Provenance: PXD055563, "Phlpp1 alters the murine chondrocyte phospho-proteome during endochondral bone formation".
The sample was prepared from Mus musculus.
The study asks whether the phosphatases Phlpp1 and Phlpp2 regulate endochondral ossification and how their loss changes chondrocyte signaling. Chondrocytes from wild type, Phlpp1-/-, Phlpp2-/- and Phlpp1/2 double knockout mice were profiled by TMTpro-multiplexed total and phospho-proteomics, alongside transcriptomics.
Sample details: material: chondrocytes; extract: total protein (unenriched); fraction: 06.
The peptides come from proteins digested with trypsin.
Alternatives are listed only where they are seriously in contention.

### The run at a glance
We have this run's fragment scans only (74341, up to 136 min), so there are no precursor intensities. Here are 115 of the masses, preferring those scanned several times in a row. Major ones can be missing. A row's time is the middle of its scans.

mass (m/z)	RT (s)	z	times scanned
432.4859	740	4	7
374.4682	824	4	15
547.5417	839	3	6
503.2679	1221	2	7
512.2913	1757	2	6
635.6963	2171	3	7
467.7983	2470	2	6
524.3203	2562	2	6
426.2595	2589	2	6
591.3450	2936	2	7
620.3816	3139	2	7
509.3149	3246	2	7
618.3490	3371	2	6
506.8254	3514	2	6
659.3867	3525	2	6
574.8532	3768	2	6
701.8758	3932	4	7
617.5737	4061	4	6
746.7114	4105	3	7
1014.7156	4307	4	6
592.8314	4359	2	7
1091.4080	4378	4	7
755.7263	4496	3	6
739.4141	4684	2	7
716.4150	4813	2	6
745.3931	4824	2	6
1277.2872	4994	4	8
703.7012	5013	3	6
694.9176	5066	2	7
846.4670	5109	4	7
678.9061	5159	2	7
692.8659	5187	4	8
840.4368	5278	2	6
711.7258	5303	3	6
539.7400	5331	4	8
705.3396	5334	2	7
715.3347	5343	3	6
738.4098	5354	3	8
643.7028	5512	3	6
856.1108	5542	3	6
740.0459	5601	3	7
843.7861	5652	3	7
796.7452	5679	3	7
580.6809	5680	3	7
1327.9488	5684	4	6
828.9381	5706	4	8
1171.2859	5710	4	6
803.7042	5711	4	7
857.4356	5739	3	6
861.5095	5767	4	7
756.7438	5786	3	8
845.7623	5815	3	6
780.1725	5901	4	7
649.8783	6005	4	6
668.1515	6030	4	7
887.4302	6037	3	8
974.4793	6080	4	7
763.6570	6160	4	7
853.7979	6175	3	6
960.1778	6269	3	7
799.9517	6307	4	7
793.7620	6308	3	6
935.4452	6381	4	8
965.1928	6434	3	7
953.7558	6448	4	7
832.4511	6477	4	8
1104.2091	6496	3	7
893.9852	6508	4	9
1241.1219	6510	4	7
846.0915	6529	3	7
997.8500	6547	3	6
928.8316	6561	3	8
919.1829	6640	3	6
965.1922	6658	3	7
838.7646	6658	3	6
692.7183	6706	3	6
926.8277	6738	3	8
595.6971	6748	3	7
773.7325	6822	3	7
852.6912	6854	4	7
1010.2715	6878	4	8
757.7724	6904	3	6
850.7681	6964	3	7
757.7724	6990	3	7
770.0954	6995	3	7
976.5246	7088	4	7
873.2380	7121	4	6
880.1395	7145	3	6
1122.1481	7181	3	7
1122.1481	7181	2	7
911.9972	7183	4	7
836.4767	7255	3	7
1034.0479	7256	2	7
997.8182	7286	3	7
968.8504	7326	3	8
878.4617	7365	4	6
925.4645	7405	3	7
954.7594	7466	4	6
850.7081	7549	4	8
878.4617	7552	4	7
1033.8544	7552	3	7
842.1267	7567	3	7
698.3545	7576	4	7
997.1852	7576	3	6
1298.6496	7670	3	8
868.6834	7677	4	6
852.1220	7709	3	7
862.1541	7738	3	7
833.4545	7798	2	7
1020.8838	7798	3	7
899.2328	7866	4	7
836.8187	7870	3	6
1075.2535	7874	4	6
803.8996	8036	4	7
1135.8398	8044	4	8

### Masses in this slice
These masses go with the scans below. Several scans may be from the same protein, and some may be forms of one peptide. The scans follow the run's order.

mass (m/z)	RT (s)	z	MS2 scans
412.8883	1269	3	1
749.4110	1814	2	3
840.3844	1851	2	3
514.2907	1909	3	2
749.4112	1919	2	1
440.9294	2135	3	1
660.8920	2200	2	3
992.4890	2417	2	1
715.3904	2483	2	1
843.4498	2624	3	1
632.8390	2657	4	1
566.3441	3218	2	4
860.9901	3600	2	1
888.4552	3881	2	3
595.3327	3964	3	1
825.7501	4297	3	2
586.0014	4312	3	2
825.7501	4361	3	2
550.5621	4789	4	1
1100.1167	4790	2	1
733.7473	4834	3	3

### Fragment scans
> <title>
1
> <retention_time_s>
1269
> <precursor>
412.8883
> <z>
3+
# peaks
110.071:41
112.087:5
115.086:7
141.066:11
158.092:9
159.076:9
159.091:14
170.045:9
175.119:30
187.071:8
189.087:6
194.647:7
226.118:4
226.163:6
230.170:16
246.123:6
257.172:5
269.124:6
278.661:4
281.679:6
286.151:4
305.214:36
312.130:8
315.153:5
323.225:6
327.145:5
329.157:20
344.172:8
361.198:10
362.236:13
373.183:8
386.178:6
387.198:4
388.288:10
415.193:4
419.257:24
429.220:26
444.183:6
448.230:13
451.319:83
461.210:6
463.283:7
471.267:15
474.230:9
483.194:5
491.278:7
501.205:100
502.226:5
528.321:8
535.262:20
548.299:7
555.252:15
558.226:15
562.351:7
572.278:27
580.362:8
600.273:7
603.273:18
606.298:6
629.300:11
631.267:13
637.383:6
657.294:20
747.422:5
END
Explained peaks:
112.087,imm R-NH3
226.163,y1++
281.679,y2-H2O++
305.214,whole tag
312.130,b3-NH3+
329.157,b3+
386.178,b4+
444.183,DRGD internal
451.319,y1+
483.194,b5-H2O+
501.205,b5+
562.351,y2-H2O+
572.278,a6+
580.362,y2+
600.273,b6+
629.300,a7+
637.383,y3+
657.294,b7+
Matches:
1. GDRGDVGEK(+304.21) (confidence 0.99)
Protein: Collagen alpha-1(II) chain (Col2a1, P28481)

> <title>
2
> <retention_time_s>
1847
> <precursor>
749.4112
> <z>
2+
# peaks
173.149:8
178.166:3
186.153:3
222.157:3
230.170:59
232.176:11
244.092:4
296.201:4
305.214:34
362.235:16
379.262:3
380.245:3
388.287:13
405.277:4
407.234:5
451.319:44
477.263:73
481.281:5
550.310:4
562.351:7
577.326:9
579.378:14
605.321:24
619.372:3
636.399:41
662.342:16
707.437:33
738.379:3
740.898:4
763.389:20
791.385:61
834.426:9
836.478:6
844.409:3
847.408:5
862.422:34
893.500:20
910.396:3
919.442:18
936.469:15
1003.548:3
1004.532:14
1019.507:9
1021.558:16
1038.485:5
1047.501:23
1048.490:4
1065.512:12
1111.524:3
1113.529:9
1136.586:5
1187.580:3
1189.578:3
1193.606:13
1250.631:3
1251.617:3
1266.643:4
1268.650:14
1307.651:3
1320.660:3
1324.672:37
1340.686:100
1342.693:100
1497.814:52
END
Explained peaks:
244.092,DQ internal
305.214,whole tag
362.235,b1+
451.319,y1+
477.263,b2+
562.351,y2-NH3+
577.326,a3+
579.378,y2+
605.321,b3+
619.372,y3-NH3+
636.399,y3+
662.342,b4+
707.437,y4+
740.898,precursor-NH3++
763.389,a5+
791.385,b5+
834.426,a6+
836.478,y5+
844.409,b6-H2O+
862.422,b6+
893.500,y6+
919.442,b7+
1003.548,y7-H2O+
1004.532,y7-NH3+
1019.507,a8+
1021.558,y7+
1047.501,b8+
1136.586,y8+
1497.814,precursor+
Matches:
1. (+304.21)-GDQGEAGQK(+304.21) (confidence 0.99)
Protein: Collagen alpha-1(II) chain (Col2a1, P28481)

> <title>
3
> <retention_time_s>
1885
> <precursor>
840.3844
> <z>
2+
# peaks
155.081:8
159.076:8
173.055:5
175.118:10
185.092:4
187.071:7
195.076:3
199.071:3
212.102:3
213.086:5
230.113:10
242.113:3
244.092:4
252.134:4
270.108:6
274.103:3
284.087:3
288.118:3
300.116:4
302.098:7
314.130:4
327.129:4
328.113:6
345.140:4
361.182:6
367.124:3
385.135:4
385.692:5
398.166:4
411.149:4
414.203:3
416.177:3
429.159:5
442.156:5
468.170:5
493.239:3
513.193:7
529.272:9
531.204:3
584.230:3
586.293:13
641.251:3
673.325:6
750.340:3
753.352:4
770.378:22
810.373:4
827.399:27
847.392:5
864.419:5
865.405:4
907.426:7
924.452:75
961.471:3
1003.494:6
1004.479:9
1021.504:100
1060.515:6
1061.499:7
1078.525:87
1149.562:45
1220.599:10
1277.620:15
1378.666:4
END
Explained peaks:
155.081,GP internal
159.076,TG internal
173.055,b2+
175.118,y1+
185.092,PS internal
187.071,GE internal
212.102,TGA-H2O internal
230.113,TGA internal
242.113,GPS internal
252.134,GPP internal
270.108,GET-H2O internal
274.103,a3+
284.087,b3-H2O+
288.118,GET internal
302.098,b3+
345.140,GETG internal
361.182,y3+
385.135,b4-H2O+
414.203,y9++
442.156,b5-H2O+
493.239,PPGPSG internal
513.193,b6-H2O+
529.272,y5+
531.204,b6+
584.230,b7-H2O+
586.293,y6+
641.251,b8-H2O+
673.325,y7+
753.352,y8-NH3+
770.378,y8+
810.373,y9-NH3+
827.399,y9+
907.426,y10-NH3+
924.452,y10+
1003.494,y11-H2O+
1004.479,y11-NH3+
1021.504,y11+
1060.515,y12-H2O+
1061.499,y12-NH3+
1078.525,y12+
1149.562,y13+
1220.599,y14+
1277.620,y15+
1378.666,y16+
Matches:
1. DGETGAAGPPGPSGPAGER (confidence 0.99)
Protein: Collagen alpha-1(II) chain (Col2a1, P28481)

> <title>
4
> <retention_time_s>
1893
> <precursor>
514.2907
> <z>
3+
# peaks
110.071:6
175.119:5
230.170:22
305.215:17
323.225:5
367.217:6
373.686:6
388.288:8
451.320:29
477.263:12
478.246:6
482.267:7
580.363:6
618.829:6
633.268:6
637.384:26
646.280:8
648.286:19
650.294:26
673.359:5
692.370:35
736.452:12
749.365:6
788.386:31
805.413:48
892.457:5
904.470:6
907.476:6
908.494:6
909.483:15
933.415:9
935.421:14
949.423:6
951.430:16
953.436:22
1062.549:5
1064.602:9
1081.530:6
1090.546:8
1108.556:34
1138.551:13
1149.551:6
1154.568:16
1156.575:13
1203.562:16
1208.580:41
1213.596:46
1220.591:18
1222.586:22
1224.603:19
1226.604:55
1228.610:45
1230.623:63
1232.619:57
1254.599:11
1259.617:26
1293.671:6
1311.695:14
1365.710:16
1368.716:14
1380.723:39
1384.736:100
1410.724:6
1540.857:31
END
Compared with scan 1, the neutral mass is about 304.21 Da heavier. The peaks in common include scan 1's y1+, y2+ and y3+. Moved by the same mass: that scan's b5+ to 805.413.
Explained peaks:
305.215,whole tag
451.320,y1+
477.263,b2+
580.363,y2+
637.384,y3+
673.359,b4-NH3+
736.452,y4+
788.386,b5-NH3+
805.413,b5+
908.494,y6+
1062.549,a8+
1064.602,y7+
1090.546,b8+
1540.857,precursor+
Matches:
1. (+304.21)-GDRGDVGEK(+304.21) (confidence 0.99)
Protein: Collagen alpha-1(II) chain (Col2a1, P28481)

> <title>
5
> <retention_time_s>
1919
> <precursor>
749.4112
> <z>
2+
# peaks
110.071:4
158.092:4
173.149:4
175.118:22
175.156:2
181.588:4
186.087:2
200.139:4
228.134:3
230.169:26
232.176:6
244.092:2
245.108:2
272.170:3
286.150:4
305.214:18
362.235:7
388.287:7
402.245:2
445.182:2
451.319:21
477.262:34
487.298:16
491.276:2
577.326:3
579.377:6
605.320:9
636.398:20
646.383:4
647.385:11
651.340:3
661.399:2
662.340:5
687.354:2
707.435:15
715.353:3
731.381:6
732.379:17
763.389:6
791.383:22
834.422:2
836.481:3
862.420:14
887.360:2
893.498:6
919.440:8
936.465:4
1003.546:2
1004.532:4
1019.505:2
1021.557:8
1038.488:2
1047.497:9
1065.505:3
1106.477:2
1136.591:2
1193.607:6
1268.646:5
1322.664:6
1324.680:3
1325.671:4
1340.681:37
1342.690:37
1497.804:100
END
The same precursor as scan 2. Recurring here: that scan's y1+, y2+, y3+, y4+, y5+, y6+, y7+ and y8+.
Explained peaks:
305.214,whole tag
362.235,b1+
451.319,y1+
477.262,b2+
577.326,a3+
579.377,y2+
605.320,b3+
636.398,y3+
662.340,b4+
707.435,y4+
763.389,a5+
791.383,b5+
834.422,a6+
836.481,y5+
862.420,b6+
893.498,y6+
919.440,b7+
1003.546,y7-H2O+
1004.532,y7-NH3+
1019.505,a8+
1021.557,y7+
1047.497,b8+
1136.591,y8+
1497.804,precursor+
Matches:
1. (+304.21)-GDQGEAGQK(+304.21) (confidence 0.99)
Protein: Collagen alpha-1(II) chain (Col2a1, P28481)

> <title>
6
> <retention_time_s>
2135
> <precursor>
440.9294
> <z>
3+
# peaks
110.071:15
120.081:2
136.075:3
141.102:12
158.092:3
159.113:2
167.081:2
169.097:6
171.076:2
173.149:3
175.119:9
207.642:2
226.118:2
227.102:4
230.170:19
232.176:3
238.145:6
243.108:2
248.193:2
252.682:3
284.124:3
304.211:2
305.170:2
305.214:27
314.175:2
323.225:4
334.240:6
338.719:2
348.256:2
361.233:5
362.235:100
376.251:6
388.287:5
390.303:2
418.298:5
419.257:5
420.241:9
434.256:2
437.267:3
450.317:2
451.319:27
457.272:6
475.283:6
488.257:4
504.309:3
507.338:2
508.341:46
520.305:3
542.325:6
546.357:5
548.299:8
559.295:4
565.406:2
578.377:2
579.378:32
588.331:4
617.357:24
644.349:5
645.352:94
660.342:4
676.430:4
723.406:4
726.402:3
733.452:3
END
Explained peaks:
141.102,AP-CO internal
169.097,AP internal
226.118,GAP internal
227.102,PE internal
284.124,PEG internal
305.214,whole tag
334.240,a1+
338.719,y4++
362.235,b1+
451.319,y1+
508.341,y2+
588.331,b3+
617.357,a4+
645.352,b4+
676.430,y4+
733.452,y5+
Matches:
1. (+304.21)-GPEGAPGK(+304.21) (confidence 0.55)
2. (+304.21)-GPEGPAGK(+304.21) (confidence 0.30)
3. other (confidence 0.15)
The order of two neighbouring residues is in doubt.
Protein: Collagen alpha-1(II) chain (Col2a1, P28481), if the peptide is right

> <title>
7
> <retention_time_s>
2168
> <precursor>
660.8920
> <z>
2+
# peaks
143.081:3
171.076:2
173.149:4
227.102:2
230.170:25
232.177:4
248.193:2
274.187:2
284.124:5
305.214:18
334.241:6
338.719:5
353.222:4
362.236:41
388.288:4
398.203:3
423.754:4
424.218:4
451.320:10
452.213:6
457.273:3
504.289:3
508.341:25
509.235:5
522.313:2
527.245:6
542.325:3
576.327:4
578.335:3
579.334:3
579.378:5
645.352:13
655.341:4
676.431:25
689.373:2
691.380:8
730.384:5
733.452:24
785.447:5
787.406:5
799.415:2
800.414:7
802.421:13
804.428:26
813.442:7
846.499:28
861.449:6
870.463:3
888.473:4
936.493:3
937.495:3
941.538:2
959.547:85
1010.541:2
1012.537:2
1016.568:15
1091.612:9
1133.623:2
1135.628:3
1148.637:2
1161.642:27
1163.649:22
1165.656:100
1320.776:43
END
Explained peaks:
284.124,PEG internal
305.214,whole tag
334.241,a1+
338.719,y4++
362.236,b1+
451.320,y1+
452.213,PEGPA internal
508.341,y2+
509.235,PEGPAG internal
579.378,y3+
645.352,b4+
676.431,y4+
733.452,y5+
785.447,a6+
813.442,b6+
870.463,b7+
941.538,y7-H2O+
959.547,y7+
1320.776,precursor+
Matches:
1. (+304.21)-GPEGPAGK(+304.21) (confidence 0.55)
2. (+304.21)-GPEGAPGK(+304.21) (confidence 0.20)
3. other (confidence 0.25)
The order of two neighbouring residues is in doubt.

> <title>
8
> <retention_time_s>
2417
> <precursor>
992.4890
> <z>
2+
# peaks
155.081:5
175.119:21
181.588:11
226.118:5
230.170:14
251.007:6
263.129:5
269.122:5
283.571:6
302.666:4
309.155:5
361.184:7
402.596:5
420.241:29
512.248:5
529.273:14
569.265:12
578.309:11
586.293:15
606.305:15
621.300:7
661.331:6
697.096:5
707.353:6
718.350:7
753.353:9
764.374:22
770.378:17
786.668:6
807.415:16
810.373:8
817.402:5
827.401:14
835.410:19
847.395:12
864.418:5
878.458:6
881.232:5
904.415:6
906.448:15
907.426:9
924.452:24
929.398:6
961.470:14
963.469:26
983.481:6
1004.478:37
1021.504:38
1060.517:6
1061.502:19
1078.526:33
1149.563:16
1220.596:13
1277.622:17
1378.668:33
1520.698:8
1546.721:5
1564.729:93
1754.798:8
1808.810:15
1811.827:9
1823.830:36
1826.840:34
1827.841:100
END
Relative to scan 3, this peptide measures about 304.21 Da heavier. Shared peaks include scan 3's y9+, y10+, y11+, y12+, y13+, y14+, y15+ and y16+. Shifted by that mass: scan 3's b3+ to 606.305, b6+ to 835.410.
Explained peaks:
155.081,GP internal
175.119,y1+
226.118,AGP internal
309.155,GPPG internal
361.184,y3+
420.241,b1+
512.248,y5-NH3+
529.273,y5+
569.265,y6-NH3+
578.309,a3+
586.293,y6+
606.305,b3+
707.353,b4+
753.353,y8-NH3+
764.374,b5+
770.378,y8+
807.415,a6+
810.373,y9-NH3+
817.402,b6-H2O+
827.401,y9+
835.410,b6+
878.458,a7+
906.448,b7+
907.426,y10-NH3+
924.452,y10+
963.469,b8+
983.481,precursor-H2O++
1004.478,y11-NH3+
1021.504,y11+
1060.517,b9+
1061.502,y12-NH3+
1078.526,y12+
1149.563,y13+
1220.596,y14+
1277.622,y15+
1378.668,y16+
1546.721,y18-H2O+
1564.729,y18+
Matches:
1. (+304.21)-DGETGAAGPPGPSGPAGER (confidence 0.99)
Protein: Collagen alpha-1(II) chain (Col2a1, P28481)

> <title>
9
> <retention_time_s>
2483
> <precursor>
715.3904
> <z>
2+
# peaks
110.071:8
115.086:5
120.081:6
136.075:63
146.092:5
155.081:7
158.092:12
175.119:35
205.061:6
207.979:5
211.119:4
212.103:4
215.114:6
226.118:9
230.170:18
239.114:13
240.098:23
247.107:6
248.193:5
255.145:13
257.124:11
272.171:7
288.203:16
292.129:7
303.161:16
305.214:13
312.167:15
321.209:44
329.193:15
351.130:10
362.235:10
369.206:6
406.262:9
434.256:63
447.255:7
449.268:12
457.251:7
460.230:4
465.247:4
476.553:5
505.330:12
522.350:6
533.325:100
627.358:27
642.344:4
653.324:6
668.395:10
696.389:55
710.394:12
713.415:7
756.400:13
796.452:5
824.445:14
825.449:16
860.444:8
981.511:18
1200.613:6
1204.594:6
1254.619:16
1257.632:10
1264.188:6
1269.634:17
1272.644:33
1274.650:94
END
Explained peaks:
158.092,y1-NH3+
175.119,y1+
255.145,y2-NH3+
272.171,y2+
305.214,whole tag
312.167,y3-NH3+
329.193,y3+
362.235,b1+
449.268,b2+
457.251,y4+
627.358,y6+
756.400,y7+
860.444,b7+
981.511,y10+
Matches:
1. (+304.21)-GSPGAQ(+0.98)GLQGPR (confidence 0.99)
Protein: Collagen alpha-1(II) chain (Col2a1, P28481)

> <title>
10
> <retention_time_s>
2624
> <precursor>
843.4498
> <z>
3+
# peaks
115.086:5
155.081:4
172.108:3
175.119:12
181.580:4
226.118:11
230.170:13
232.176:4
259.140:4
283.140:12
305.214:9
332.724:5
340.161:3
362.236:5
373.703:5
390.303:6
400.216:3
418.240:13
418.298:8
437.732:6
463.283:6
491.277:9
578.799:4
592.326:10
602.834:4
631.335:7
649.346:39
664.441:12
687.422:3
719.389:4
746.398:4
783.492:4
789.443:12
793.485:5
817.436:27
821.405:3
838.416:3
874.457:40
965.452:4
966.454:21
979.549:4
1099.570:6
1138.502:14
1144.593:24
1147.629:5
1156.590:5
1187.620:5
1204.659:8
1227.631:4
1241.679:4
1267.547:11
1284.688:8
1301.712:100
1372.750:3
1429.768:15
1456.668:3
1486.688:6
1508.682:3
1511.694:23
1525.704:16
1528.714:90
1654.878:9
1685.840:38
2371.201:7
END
Explained peaks:
155.081,GP internal
175.119,y1+
226.118,PQ internal
283.140,GPQ internal
305.214,whole tag
332.724,y3++
340.161,GPQG internal
362.236,b1+
463.283,a2+
491.277,b2+
592.326,b3+
602.834,y9++
631.335,b4-H2O+
649.346,b4+
664.441,y3+
746.398,b5+
789.443,a6+
793.485,y4+
817.436,b6+
874.457,b7+
979.549,y6+
1099.570,b9+
1147.629,y8+
1156.590,b10+
1204.659,y9+
1227.631,b11+
1284.688,y10-NH3+
1301.712,y10+
1372.750,y11+
1429.768,y12+
1654.878,y14+
Matches:
1. (+304.21)-GETGPAGPQGAPGPAGEEGK(+304.21)R (confidence 0.99)
Protein: Collagen alpha-1(II) chain (Col2a1, P28481)

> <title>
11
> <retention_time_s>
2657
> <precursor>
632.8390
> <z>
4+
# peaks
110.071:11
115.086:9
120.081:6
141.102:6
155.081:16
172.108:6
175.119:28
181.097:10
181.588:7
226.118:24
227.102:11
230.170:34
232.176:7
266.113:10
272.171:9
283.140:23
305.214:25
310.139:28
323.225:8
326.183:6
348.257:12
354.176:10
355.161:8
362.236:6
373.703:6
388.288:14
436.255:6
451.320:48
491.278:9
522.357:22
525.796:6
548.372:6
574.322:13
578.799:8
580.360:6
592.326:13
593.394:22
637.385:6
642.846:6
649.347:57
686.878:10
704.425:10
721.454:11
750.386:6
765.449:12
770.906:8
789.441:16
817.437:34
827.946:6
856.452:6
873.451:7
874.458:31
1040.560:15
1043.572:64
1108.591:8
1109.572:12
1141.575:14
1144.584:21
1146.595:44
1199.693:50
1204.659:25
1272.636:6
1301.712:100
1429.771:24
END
Same neutral mass as scan 10, at another charge. The peaks in common include that scan's b3+, b4+, b6+, b7+, y1+, y9+, y10+ and y12+.
Explained peaks:
175.119,y1+
226.118,GPA internal
283.140,GPQ internal
305.214,whole tag
354.176,AGPQ internal
355.161,PAGE internal
362.236,b1+
491.278,b2+
525.796,y7++
574.322,y8++
592.326,b3+
642.846,y10-NH3++
649.347,b4+
686.878,y11++
770.906,y13-NH3++
789.441,a6+
817.437,b6+
827.946,y14++
856.452,y15++
874.458,b7+
1204.659,y9+
1301.712,y10+
1429.771,y12+
Matches:
1. (+304.21)-GETGPAGPQGAPGPAGEEGK(+304.21)R (confidence 0.99)
Protein: Collagen alpha-1(II) chain (Col2a1, P28481)

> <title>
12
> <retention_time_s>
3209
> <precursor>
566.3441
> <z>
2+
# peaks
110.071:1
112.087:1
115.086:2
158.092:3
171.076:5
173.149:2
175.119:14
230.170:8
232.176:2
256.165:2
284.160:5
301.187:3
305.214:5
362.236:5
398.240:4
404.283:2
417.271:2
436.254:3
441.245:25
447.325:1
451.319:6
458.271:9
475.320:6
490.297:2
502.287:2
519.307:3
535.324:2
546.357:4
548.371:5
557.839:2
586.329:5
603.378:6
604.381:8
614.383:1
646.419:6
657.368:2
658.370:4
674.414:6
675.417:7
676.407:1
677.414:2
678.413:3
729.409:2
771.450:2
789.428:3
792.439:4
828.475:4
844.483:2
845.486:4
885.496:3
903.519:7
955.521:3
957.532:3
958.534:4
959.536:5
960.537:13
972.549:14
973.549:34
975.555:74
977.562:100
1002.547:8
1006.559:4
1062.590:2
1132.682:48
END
Explained peaks:
112.087,imm R-NH3
158.092,y1-NH3+
175.119,y1+
305.214,whole tag
362.236,b1+
441.245,y4-NH3+
447.325,a2+
458.271,y4+
475.320,b2+
546.357,b3+
586.329,y6+
603.378,b4+
646.419,a5+
657.368,y7+
674.414,b5+
844.483,b7+
Matches:
1. (+304.21)-GLAGAP(+15.99)GLR (confidence 0.75)
2. other (confidence 0.25)
Protein: Collagen alpha-1(II) chain (Col2a1, P28481), if the peptide is right

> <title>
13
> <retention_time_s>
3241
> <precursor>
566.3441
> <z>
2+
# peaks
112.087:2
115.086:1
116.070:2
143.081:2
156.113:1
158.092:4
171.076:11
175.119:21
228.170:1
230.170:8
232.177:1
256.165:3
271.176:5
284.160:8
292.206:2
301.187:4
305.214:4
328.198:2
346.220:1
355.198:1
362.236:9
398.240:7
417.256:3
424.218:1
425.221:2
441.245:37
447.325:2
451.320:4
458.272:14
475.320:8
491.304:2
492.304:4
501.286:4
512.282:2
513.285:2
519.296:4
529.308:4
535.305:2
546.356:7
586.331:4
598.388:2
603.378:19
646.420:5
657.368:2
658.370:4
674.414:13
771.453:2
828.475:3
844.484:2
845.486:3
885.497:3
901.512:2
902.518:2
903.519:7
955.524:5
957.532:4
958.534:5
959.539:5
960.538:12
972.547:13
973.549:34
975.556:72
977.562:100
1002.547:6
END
Explained peaks:
112.087,imm R-NH3
158.092,y1-NH3+
175.119,y1+
271.176,y2-NH3+
284.160,P(+15.99)GL internal
305.214,whole tag
328.198,y3-NH3+
355.198,AP(+15.99)GL internal
362.236,b1+
441.245,y4-NH3+
447.325,a2+
458.272,y4+
475.320,b2+
512.282,y5-NH3+
529.308,y5+
546.356,b3+
586.331,y6+
603.378,b4+
646.420,a5+
657.368,y7+
674.414,b5+
844.484,b7+
Matches:
1. (+304.21)-GLAGAP(+15.99)GLR (confidence 0.75)
2. other (confidence 0.25)
Protein: Collagen alpha-1(II) chain (Col2a1, P28481), if the peptide is right

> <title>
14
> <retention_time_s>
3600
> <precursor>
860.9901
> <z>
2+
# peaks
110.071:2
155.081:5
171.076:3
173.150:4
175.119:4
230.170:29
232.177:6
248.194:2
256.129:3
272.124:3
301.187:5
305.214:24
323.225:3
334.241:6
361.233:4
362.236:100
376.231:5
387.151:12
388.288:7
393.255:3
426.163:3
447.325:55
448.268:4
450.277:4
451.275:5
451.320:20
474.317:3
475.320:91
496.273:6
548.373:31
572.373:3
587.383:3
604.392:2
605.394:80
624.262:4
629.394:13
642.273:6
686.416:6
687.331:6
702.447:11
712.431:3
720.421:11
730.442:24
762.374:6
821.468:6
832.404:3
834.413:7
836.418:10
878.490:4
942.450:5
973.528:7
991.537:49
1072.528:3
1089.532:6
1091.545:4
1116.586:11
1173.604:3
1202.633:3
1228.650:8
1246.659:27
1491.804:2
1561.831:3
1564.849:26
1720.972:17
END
Explained peaks:
155.081,PG internal
171.076,P(+15.99)G internal
256.129,PGT internal
272.124,GTP(+15.99) internal
305.214,whole tag
334.241,a1+
362.236,b1+
387.151,P(+15.99)GTD internal
447.325,a2+
451.320,y1+
475.320,b2+
496.273,y7++
548.373,y2+
572.373,b3+
587.383,y3-H2O+
605.394,y3+
629.394,b4+
702.447,a5+
712.431,b5-H2O+
720.421,y4+
730.442,b5+
821.468,y5+
878.490,y6+
973.528,y7-H2O+
991.537,y7+
1116.586,b9+
1173.604,b10+
1228.650,y10-H2O+
1246.659,y10+
1720.972,precursor+
Matches:
1. (+304.21)-GLPGTP(+15.99)GTDGPK(+304.21) (confidence 0.90)
Protein: Collagen alpha-1(II) chain (Col2a1, P28481)

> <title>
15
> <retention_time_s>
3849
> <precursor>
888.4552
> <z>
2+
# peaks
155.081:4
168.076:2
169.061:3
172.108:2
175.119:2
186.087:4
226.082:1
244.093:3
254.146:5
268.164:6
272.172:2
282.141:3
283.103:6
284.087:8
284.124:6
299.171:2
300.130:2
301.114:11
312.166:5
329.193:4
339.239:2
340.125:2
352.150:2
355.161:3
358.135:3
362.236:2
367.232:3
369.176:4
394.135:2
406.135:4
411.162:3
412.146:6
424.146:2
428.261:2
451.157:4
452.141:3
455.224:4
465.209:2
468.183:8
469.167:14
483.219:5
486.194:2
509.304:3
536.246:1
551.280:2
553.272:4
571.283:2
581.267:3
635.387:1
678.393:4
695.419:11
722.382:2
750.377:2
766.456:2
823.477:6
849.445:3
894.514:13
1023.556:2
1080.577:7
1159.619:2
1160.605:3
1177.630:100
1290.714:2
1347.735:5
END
Explained peaks:
155.081,PG internal
168.076,b2-H2O+
169.061,b2-NH3+
175.119,y1+
186.087,b2+
244.093,DQ internal
268.164,GIP internal
272.172,y2+
283.103,b3-H2O+
284.087,b3-NH3+
284.124,PGE internal
299.171,QGI internal
301.114,b3+
312.166,y3-NH3+
329.193,y3+
355.161,PGEA internal
358.135,GDQG internal
367.232,PGLV internal
411.162,b4-H2O+
412.146,b4-NH3+
428.261,y4+
468.183,b5-H2O+
469.167,b5-NH3+
483.219,PGEAGA internal
486.194,b5+
581.267,b6-H2O+
678.393,y7-NH3+
695.419,y7+
766.456,y8+
823.477,y9+
894.514,y10+
1023.556,y11+
1080.577,y12+
1159.619,y13-H2O+
1160.605,y13-NH3+
1177.630,y13+
1290.714,y14+
1347.735,y15+
Matches:
1. QGDQGIPGEAGAPGLVGPR (confidence 0.99)
Protein: Collagen alpha-1(II) chain (Col2a1, P28481)

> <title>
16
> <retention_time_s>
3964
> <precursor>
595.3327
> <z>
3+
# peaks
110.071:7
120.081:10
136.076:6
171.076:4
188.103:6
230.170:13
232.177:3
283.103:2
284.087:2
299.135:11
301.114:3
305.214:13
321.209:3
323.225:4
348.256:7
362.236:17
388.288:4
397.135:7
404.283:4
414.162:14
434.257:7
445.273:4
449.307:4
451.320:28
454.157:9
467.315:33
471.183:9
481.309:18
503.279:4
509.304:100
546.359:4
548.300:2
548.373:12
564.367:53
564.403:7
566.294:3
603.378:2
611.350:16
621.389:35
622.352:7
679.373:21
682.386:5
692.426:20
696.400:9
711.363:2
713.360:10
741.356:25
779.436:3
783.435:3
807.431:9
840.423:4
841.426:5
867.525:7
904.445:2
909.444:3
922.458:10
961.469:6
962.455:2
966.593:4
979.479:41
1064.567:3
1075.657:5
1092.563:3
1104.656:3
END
Explained peaks:
120.081,imm F
171.076,P(+15.99)G internal
299.135,P(+15.99)GQ internal
301.114,GQD internal
305.214,whole tag
362.236,b1+
414.162,P(+15.99)GQD internal
451.320,y1+
471.183,P(+15.99)GQDG internal
481.309,a2+
509.304,b2+
546.359,y2-H2O+
564.367,y2+
603.378,y3-H2O+
621.389,y3+
622.352,b3+
679.373,b4+
692.426,y4+
779.436,a5+
807.431,b5+
904.445,b6-H2O+
922.458,b6+
961.469,b7-H2O+
962.455,b7-NH3+
979.479,b7+
1064.567,a8+
1092.563,b8+
Matches:
1. (+304.21)-GFP(+15.99)GQDGLAGP(+15.99)K(+304.21) (confidence 0.75)
2. other (confidence 0.25)
Protein: Collagen alpha-1(II) chain (Col2a1, P28481), if the peptide is right

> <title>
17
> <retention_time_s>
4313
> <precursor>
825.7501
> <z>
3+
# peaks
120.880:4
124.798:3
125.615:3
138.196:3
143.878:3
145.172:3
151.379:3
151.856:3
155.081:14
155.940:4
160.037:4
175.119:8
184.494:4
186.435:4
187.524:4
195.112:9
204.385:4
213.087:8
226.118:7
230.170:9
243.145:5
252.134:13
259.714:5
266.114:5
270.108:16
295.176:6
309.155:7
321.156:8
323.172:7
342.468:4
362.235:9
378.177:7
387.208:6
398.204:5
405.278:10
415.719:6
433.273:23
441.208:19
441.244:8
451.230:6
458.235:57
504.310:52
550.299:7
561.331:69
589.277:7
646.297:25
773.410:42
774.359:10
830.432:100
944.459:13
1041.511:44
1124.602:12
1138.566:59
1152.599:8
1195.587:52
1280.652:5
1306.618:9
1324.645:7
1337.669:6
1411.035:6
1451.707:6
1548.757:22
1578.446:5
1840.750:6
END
Explained peaks:
155.081,GP internal
175.119,y1+
195.112,PP internal
213.087,PD internal
226.118,AGP internal
252.134,GPP internal
270.108,GPD internal
309.155,GPPG internal
323.172,PPGA internal
362.235,b1+
405.278,a2+
433.273,b2+
441.208,y4-NH3+
451.230,PPGAQ internal
458.235,y4+
504.310,b3+
550.299,PPGLQG internal
561.331,b4+
589.277,y5+
646.297,y6+
773.410,b6+
774.359,y7+
830.432,b7+
944.459,y9+
1041.511,y10+
1124.602,a11+
1138.566,y11+
1152.599,b11+
1195.587,y12+
1280.652,b12+
1306.618,y13-NH3+
1337.669,b13+
1451.707,y15+
1548.757,y16+
Matches:
1. (+304.21)-GAAGPDGPPGAQGPPGLQGMPGER (confidence 0.99)
Protein: Collagen alpha-1(II) chain (Col2a1, P28481)

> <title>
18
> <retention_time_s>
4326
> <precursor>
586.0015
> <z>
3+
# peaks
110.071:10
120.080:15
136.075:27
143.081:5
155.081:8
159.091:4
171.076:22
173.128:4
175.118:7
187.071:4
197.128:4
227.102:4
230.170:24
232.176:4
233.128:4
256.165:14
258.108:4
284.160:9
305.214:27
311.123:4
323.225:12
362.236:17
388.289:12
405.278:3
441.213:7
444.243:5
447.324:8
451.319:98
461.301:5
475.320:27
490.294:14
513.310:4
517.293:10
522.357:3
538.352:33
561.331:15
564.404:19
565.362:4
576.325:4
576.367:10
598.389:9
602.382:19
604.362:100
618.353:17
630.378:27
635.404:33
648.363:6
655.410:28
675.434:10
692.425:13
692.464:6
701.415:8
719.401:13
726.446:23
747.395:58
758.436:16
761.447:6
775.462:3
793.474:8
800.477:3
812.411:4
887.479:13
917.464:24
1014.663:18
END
Explained peaks:
120.080,imm F
258.108,AGE internal
284.160,P(+15.99)GI internal
305.214,whole tag
362.236,b1+
451.319,y1+
490.294,b2+
561.331,b3+
598.389,y2+
618.353,b4+
655.410,y3+
719.401,a5+
726.446,y4+
747.395,b5+
917.464,b7+
Matches:
1. (+304.21)-GQAGEP(+15.99)GIAGFK(+304.21) (confidence 0.75)
2. other (confidence 0.25)
Protein: Collagen alpha-1(II) chain (Col2a1, P28481), if the peptide is right

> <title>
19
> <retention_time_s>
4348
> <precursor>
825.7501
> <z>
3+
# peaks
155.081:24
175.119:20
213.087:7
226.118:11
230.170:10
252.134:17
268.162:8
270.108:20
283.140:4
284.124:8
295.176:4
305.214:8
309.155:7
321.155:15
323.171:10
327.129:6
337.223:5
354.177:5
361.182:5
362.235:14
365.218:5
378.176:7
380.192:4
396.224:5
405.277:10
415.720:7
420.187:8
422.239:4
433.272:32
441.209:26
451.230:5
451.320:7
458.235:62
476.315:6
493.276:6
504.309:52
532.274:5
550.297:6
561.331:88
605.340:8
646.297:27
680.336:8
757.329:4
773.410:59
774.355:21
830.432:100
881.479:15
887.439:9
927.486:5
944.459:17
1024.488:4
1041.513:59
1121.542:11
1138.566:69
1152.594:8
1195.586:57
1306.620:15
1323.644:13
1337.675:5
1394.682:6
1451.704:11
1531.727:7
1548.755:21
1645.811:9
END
The same precursor as scan 17. The peaks in common include that scan's y6+, y7+, y9+, y10+, y11+, y12+, y15+ and y16+.
Explained peaks:
155.081,GP internal
175.119,y1+
213.087,PD internal
226.118,AGP internal
252.134,GPP internal
270.108,GPD internal
283.140,QGP internal
284.124,PGE internal
305.214,whole tag
309.155,GPPG internal
323.171,PPGA internal
327.129,GPDG internal
354.177,PGAQ internal
361.182,y3+
362.235,b1+
365.218,PPGL internal
380.192,QGPP internal
396.224,PGLQ internal
405.277,a2+
433.272,b2+
441.209,y4-NH3+
451.230,PPGAQ internal
458.235,y4+
476.315,a3+
493.276,PPGLQ internal
504.309,b3+
550.297,PPGLQG internal
561.331,b4+
646.297,y6+
757.329,y7-NH3+
773.410,b6+
774.355,y7+
830.432,b7+
887.439,y8+
927.486,b8+
944.459,y9+
1024.488,y10-NH3+
1041.513,y10+
1121.542,y11-NH3+
1138.566,y11+
1152.594,b11+
1195.586,y12+
1306.620,y13-NH3+
1323.644,y13+
1337.675,b13+
1394.682,y14+
1451.704,y15+
1531.727,y16-NH3+
1548.755,y16+
1645.811,y17+
Matches:
1. (+304.21)-GAAGPDGPPGAQGPPGLQGMPGER (confidence 0.99)
Protein: Collagen alpha-1(II) chain (Col2a1, P28481)

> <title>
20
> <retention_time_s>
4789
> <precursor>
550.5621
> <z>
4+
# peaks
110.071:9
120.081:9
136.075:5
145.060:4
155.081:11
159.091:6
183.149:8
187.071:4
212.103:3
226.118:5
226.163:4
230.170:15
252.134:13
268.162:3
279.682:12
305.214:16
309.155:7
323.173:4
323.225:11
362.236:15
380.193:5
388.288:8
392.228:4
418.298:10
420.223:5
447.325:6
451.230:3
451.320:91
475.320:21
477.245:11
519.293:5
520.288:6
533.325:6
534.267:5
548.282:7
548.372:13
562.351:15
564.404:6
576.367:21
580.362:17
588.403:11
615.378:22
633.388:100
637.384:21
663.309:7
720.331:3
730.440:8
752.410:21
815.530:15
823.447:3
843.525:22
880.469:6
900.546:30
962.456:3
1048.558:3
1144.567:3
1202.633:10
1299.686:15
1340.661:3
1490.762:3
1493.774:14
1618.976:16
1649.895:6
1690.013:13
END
Explained peaks:
155.081,GP internal
187.071,AN(+0.98) internal
226.118,GPA internal
226.163,y1++
252.134,GPP internal
305.214,whole tag
309.155,GPPG internal
323.173,PGPA internal
362.236,b1+
380.193,PGPAG internal
420.223,PPGPA internal
447.325,a2+
451.230,PGPAGA internal
451.320,y1+
475.320,b2+
477.245,PPGPAG internal
519.293,PIGPPG internal
548.372,a3+
562.351,y2-H2O+
576.367,b3+
580.362,y2+
615.378,b4-H2O+
633.388,b4+
637.384,y3+
730.440,b5+
752.410,y4+
815.530,a6+
823.447,y5+
843.525,b6+
880.469,y6+
900.546,b7+
1048.558,y8+
1202.633,y10+
1299.686,y11+
Matches:
1. (+304.21)-GLTGPIGPPGPAGAN(+0.98)GEK(+304.21) (confidence 0.99)
Protein: Collagen alpha-1(II) chain (Col2a1, P28481)

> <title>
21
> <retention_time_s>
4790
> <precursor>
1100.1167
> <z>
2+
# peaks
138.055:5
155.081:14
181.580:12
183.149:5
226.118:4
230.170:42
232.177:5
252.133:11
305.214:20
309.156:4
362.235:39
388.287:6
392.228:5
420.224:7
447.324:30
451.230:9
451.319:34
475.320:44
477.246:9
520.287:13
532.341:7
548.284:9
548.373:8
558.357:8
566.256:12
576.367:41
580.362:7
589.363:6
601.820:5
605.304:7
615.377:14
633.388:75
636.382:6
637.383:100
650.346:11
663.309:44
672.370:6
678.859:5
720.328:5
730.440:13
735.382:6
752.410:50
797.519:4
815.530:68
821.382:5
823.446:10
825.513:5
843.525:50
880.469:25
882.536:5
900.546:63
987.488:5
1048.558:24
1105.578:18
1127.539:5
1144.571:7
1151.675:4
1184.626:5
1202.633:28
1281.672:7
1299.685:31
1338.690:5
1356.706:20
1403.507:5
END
Same neutral mass as scan 20, at another charge and at about the same time. Shared peaks include that scan's y2+, y3+, y4+, y5+, y6+, y8+, y10+ and y11+.
Explained peaks:
155.081,GP internal
226.118,GPA internal
252.133,GPP internal
305.214,whole tag
309.156,GPPG internal
362.235,b1+
420.224,PPGPA internal
447.324,a2+
451.230,PGPAGA internal
451.319,y1+
475.320,b2+
477.246,PPGPAG internal
548.373,a3+
558.357,b3-H2O+
576.367,b3+
580.362,y2+
601.820,y10++
615.377,b4-H2O+
633.388,b4+
637.383,y3+
650.346,y11++
678.859,y12++
730.440,b5+
735.382,y4-NH3+
752.410,y4+
815.530,a6+
823.446,y5+
825.513,b6-H2O+
843.525,b6+
880.469,y6+
882.536,b7-H2O+
900.546,b7+
1048.558,y8+
1105.578,y9+
1151.675,b10+
1184.626,y10-H2O+
1202.633,y10+
1281.672,y11-H2O+
1299.685,y11+
1338.690,y12-H2O+
1356.706,y12+
Matches:
1. (+304.21)-GLTGPIGPPGPAGAN(+0.98)GEK(+304.21) (confidence 0.99)
Protein: Collagen alpha-1(II) chain (Col2a1, P28481)

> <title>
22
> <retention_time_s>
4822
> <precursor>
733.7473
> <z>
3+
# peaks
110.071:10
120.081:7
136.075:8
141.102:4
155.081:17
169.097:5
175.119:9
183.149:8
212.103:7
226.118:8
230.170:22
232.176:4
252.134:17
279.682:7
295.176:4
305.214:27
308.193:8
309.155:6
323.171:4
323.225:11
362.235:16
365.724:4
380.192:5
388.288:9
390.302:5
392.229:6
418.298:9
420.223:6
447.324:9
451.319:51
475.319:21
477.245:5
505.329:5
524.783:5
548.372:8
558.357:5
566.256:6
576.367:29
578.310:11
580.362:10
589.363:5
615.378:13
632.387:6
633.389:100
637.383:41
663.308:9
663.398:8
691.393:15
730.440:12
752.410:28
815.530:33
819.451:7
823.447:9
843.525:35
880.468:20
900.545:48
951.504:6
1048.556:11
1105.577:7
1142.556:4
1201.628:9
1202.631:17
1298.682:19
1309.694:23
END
Same neutral mass as scan 20, at another charge. Shared peaks include that scan's y1+, y2+, y3+, y4+, y5+, y6+, y8+ and y10+.
Explained peaks:
141.102,PA-CO internal
155.081,GP internal
169.097,PA internal
226.118,GPA internal
252.134,GPP internal
305.214,whole tag
309.155,GPPG internal
323.171,PGPA internal
362.235,b1+
380.192,PGPAG internal
420.223,PPGPA internal
447.324,a2+
451.319,y1+
475.319,b2+
477.245,PPGPAG internal
524.783,y8++
548.372,a3+
558.357,b3-H2O+
576.367,b3+
580.362,y2+
615.378,b4-H2O+
633.389,b4+
637.383,y3+
730.440,b5+
752.410,y4+
815.530,a6+
823.447,y5+
843.525,b6+
880.468,y6+
900.545,b7+
951.504,y7+
1048.556,y8+
1105.577,y9+
1202.631,y10+
Matches:
1. (+304.21)-GLTGPIGPPGPAGAN(+0.98)GEK(+304.21) (confidence 0.99)
Protein: Collagen alpha-1(II) chain (Col2a1, P28481)

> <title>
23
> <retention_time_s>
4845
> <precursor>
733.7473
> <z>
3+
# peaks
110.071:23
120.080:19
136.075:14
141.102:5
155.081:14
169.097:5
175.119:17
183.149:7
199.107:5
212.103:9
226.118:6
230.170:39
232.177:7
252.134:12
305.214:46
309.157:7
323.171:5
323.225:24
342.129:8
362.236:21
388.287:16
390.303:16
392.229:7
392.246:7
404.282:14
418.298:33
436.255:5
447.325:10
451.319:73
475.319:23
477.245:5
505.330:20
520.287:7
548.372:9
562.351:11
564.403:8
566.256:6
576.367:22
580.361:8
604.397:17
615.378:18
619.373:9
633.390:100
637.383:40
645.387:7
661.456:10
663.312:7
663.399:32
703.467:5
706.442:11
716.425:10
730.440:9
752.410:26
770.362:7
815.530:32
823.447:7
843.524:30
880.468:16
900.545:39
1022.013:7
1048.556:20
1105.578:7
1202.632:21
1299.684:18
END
The same precursor as scan 22 and at about the same time. Shared peaks include that scan's y2+, y3+, y4+, y5+, y6+, y8+, y9+ and y10+.
Explained peaks:
141.102,PA-CO internal
155.081,GP internal
169.097,PA internal
226.118,GPA internal
252.134,GPP internal
305.214,whole tag
309.157,GPPG internal
323.171,PGPA internal
362.236,b1+
447.325,a2+
451.319,y1+
475.319,b2+
477.245,PPGPAG internal
548.372,a3+
562.351,y2-H2O+
576.367,b3+
580.361,y2+
615.378,b4-H2O+
619.373,y3-H2O+
633.390,b4+
637.383,y3+
730.440,b5+
752.410,y4+
815.530,a6+
823.447,y5+
843.524,b6+
880.468,y6+
900.545,b7+
1048.556,y8+
1105.578,y9+
1202.632,y10+
1299.684,y11+
Matches:
1. (+304.21)-GLTGPIGPPGPAGAN(+0.98)GEK(+304.21) (confidence 0.99)
Protein: Collagen alpha-1(II) chain (Col2a1, P28481)

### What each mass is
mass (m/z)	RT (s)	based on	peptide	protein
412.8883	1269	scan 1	GDRGDVGEK(+304.21)	Col2a1
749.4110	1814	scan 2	(+304.21)-GDQGEAGQK(+304.21)	Col2a1
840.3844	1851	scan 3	DGETGAAGPPGPSGPAGER	Col2a1
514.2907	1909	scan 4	(+304.21)-GDRGDVGEK(+304.21)	Col2a1
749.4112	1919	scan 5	(+304.21)-GDQGEAGQK(+304.21)	Col2a1
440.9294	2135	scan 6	(+304.21)-GPEGAPGK(+304.21) (uncertain)	Col2a1, if the peptide is right
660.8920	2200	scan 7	(+304.21)-GPEGPAGK(+304.21) (uncertain)	-
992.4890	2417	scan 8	(+304.21)-DGETGAAGPPGPSGPAGER	Col2a1
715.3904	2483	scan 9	(+304.21)-GSPGAQ(+0.98)GLQGPR	Col2a1
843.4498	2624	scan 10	(+304.21)-GETGPAGPQGAPGPAGEEGK(+304.21)R	Col2a1
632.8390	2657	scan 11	(+304.21)-GETGPAGPQGAPGPAGEEGK(+304.21)R	Col2a1
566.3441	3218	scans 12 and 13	(+304.21)-GLAGAP(+15.99)GLR (uncertain)	Col2a1, if the peptide is right
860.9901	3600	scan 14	(+304.21)-GLPGTP(+15.99)GTDGPK(+304.21)	Col2a1
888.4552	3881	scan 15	QGDQGIPGEAGAPGLVGPR	Col2a1
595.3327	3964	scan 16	(+304.21)-GFP(+15.99)GQDGLAGP(+15.99)K(+304.21) (uncertain)	Col2a1, if the peptide is right
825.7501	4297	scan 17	(+304.21)-GAAGPDGPPGAQGPPGLQGMPGER	Col2a1
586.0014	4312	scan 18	(+304.21)-GQAGEP(+15.99)GIAGFK(+304.21) (uncertain)	Col2a1, if the peptide is right
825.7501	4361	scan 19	(+304.21)-GAAGPDGPPGAQGPPGLQGMPGER	Col2a1
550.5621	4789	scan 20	(+304.21)-GLTGPIGPPGPAGAN(+0.98)GEK(+304.21)	Col2a1
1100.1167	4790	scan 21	(+304.21)-GLTGPIGPPGPAGAN(+0.98)GEK(+304.21)	Col2a1
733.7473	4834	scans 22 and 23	(+304.21)-GLTGPIGPPGPAGAN(+0.98)GEK(+304.21)	Col2a1

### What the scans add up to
- Scans 1, 2, 3, 4, 5, 8, 9, 10, 11, 14, 15, 17, 19, 20, 21, 22 and 23: 9 peptides of Collagen alpha-1(II) chain (Col2a1, P28481). These scans cover residues 471-491, 635-653, 680-698, 708-755, 765-773, 786-803 and 849-857 of its 1487 residues. Scans 6, 12, 13, 16 and 18 may belong here too.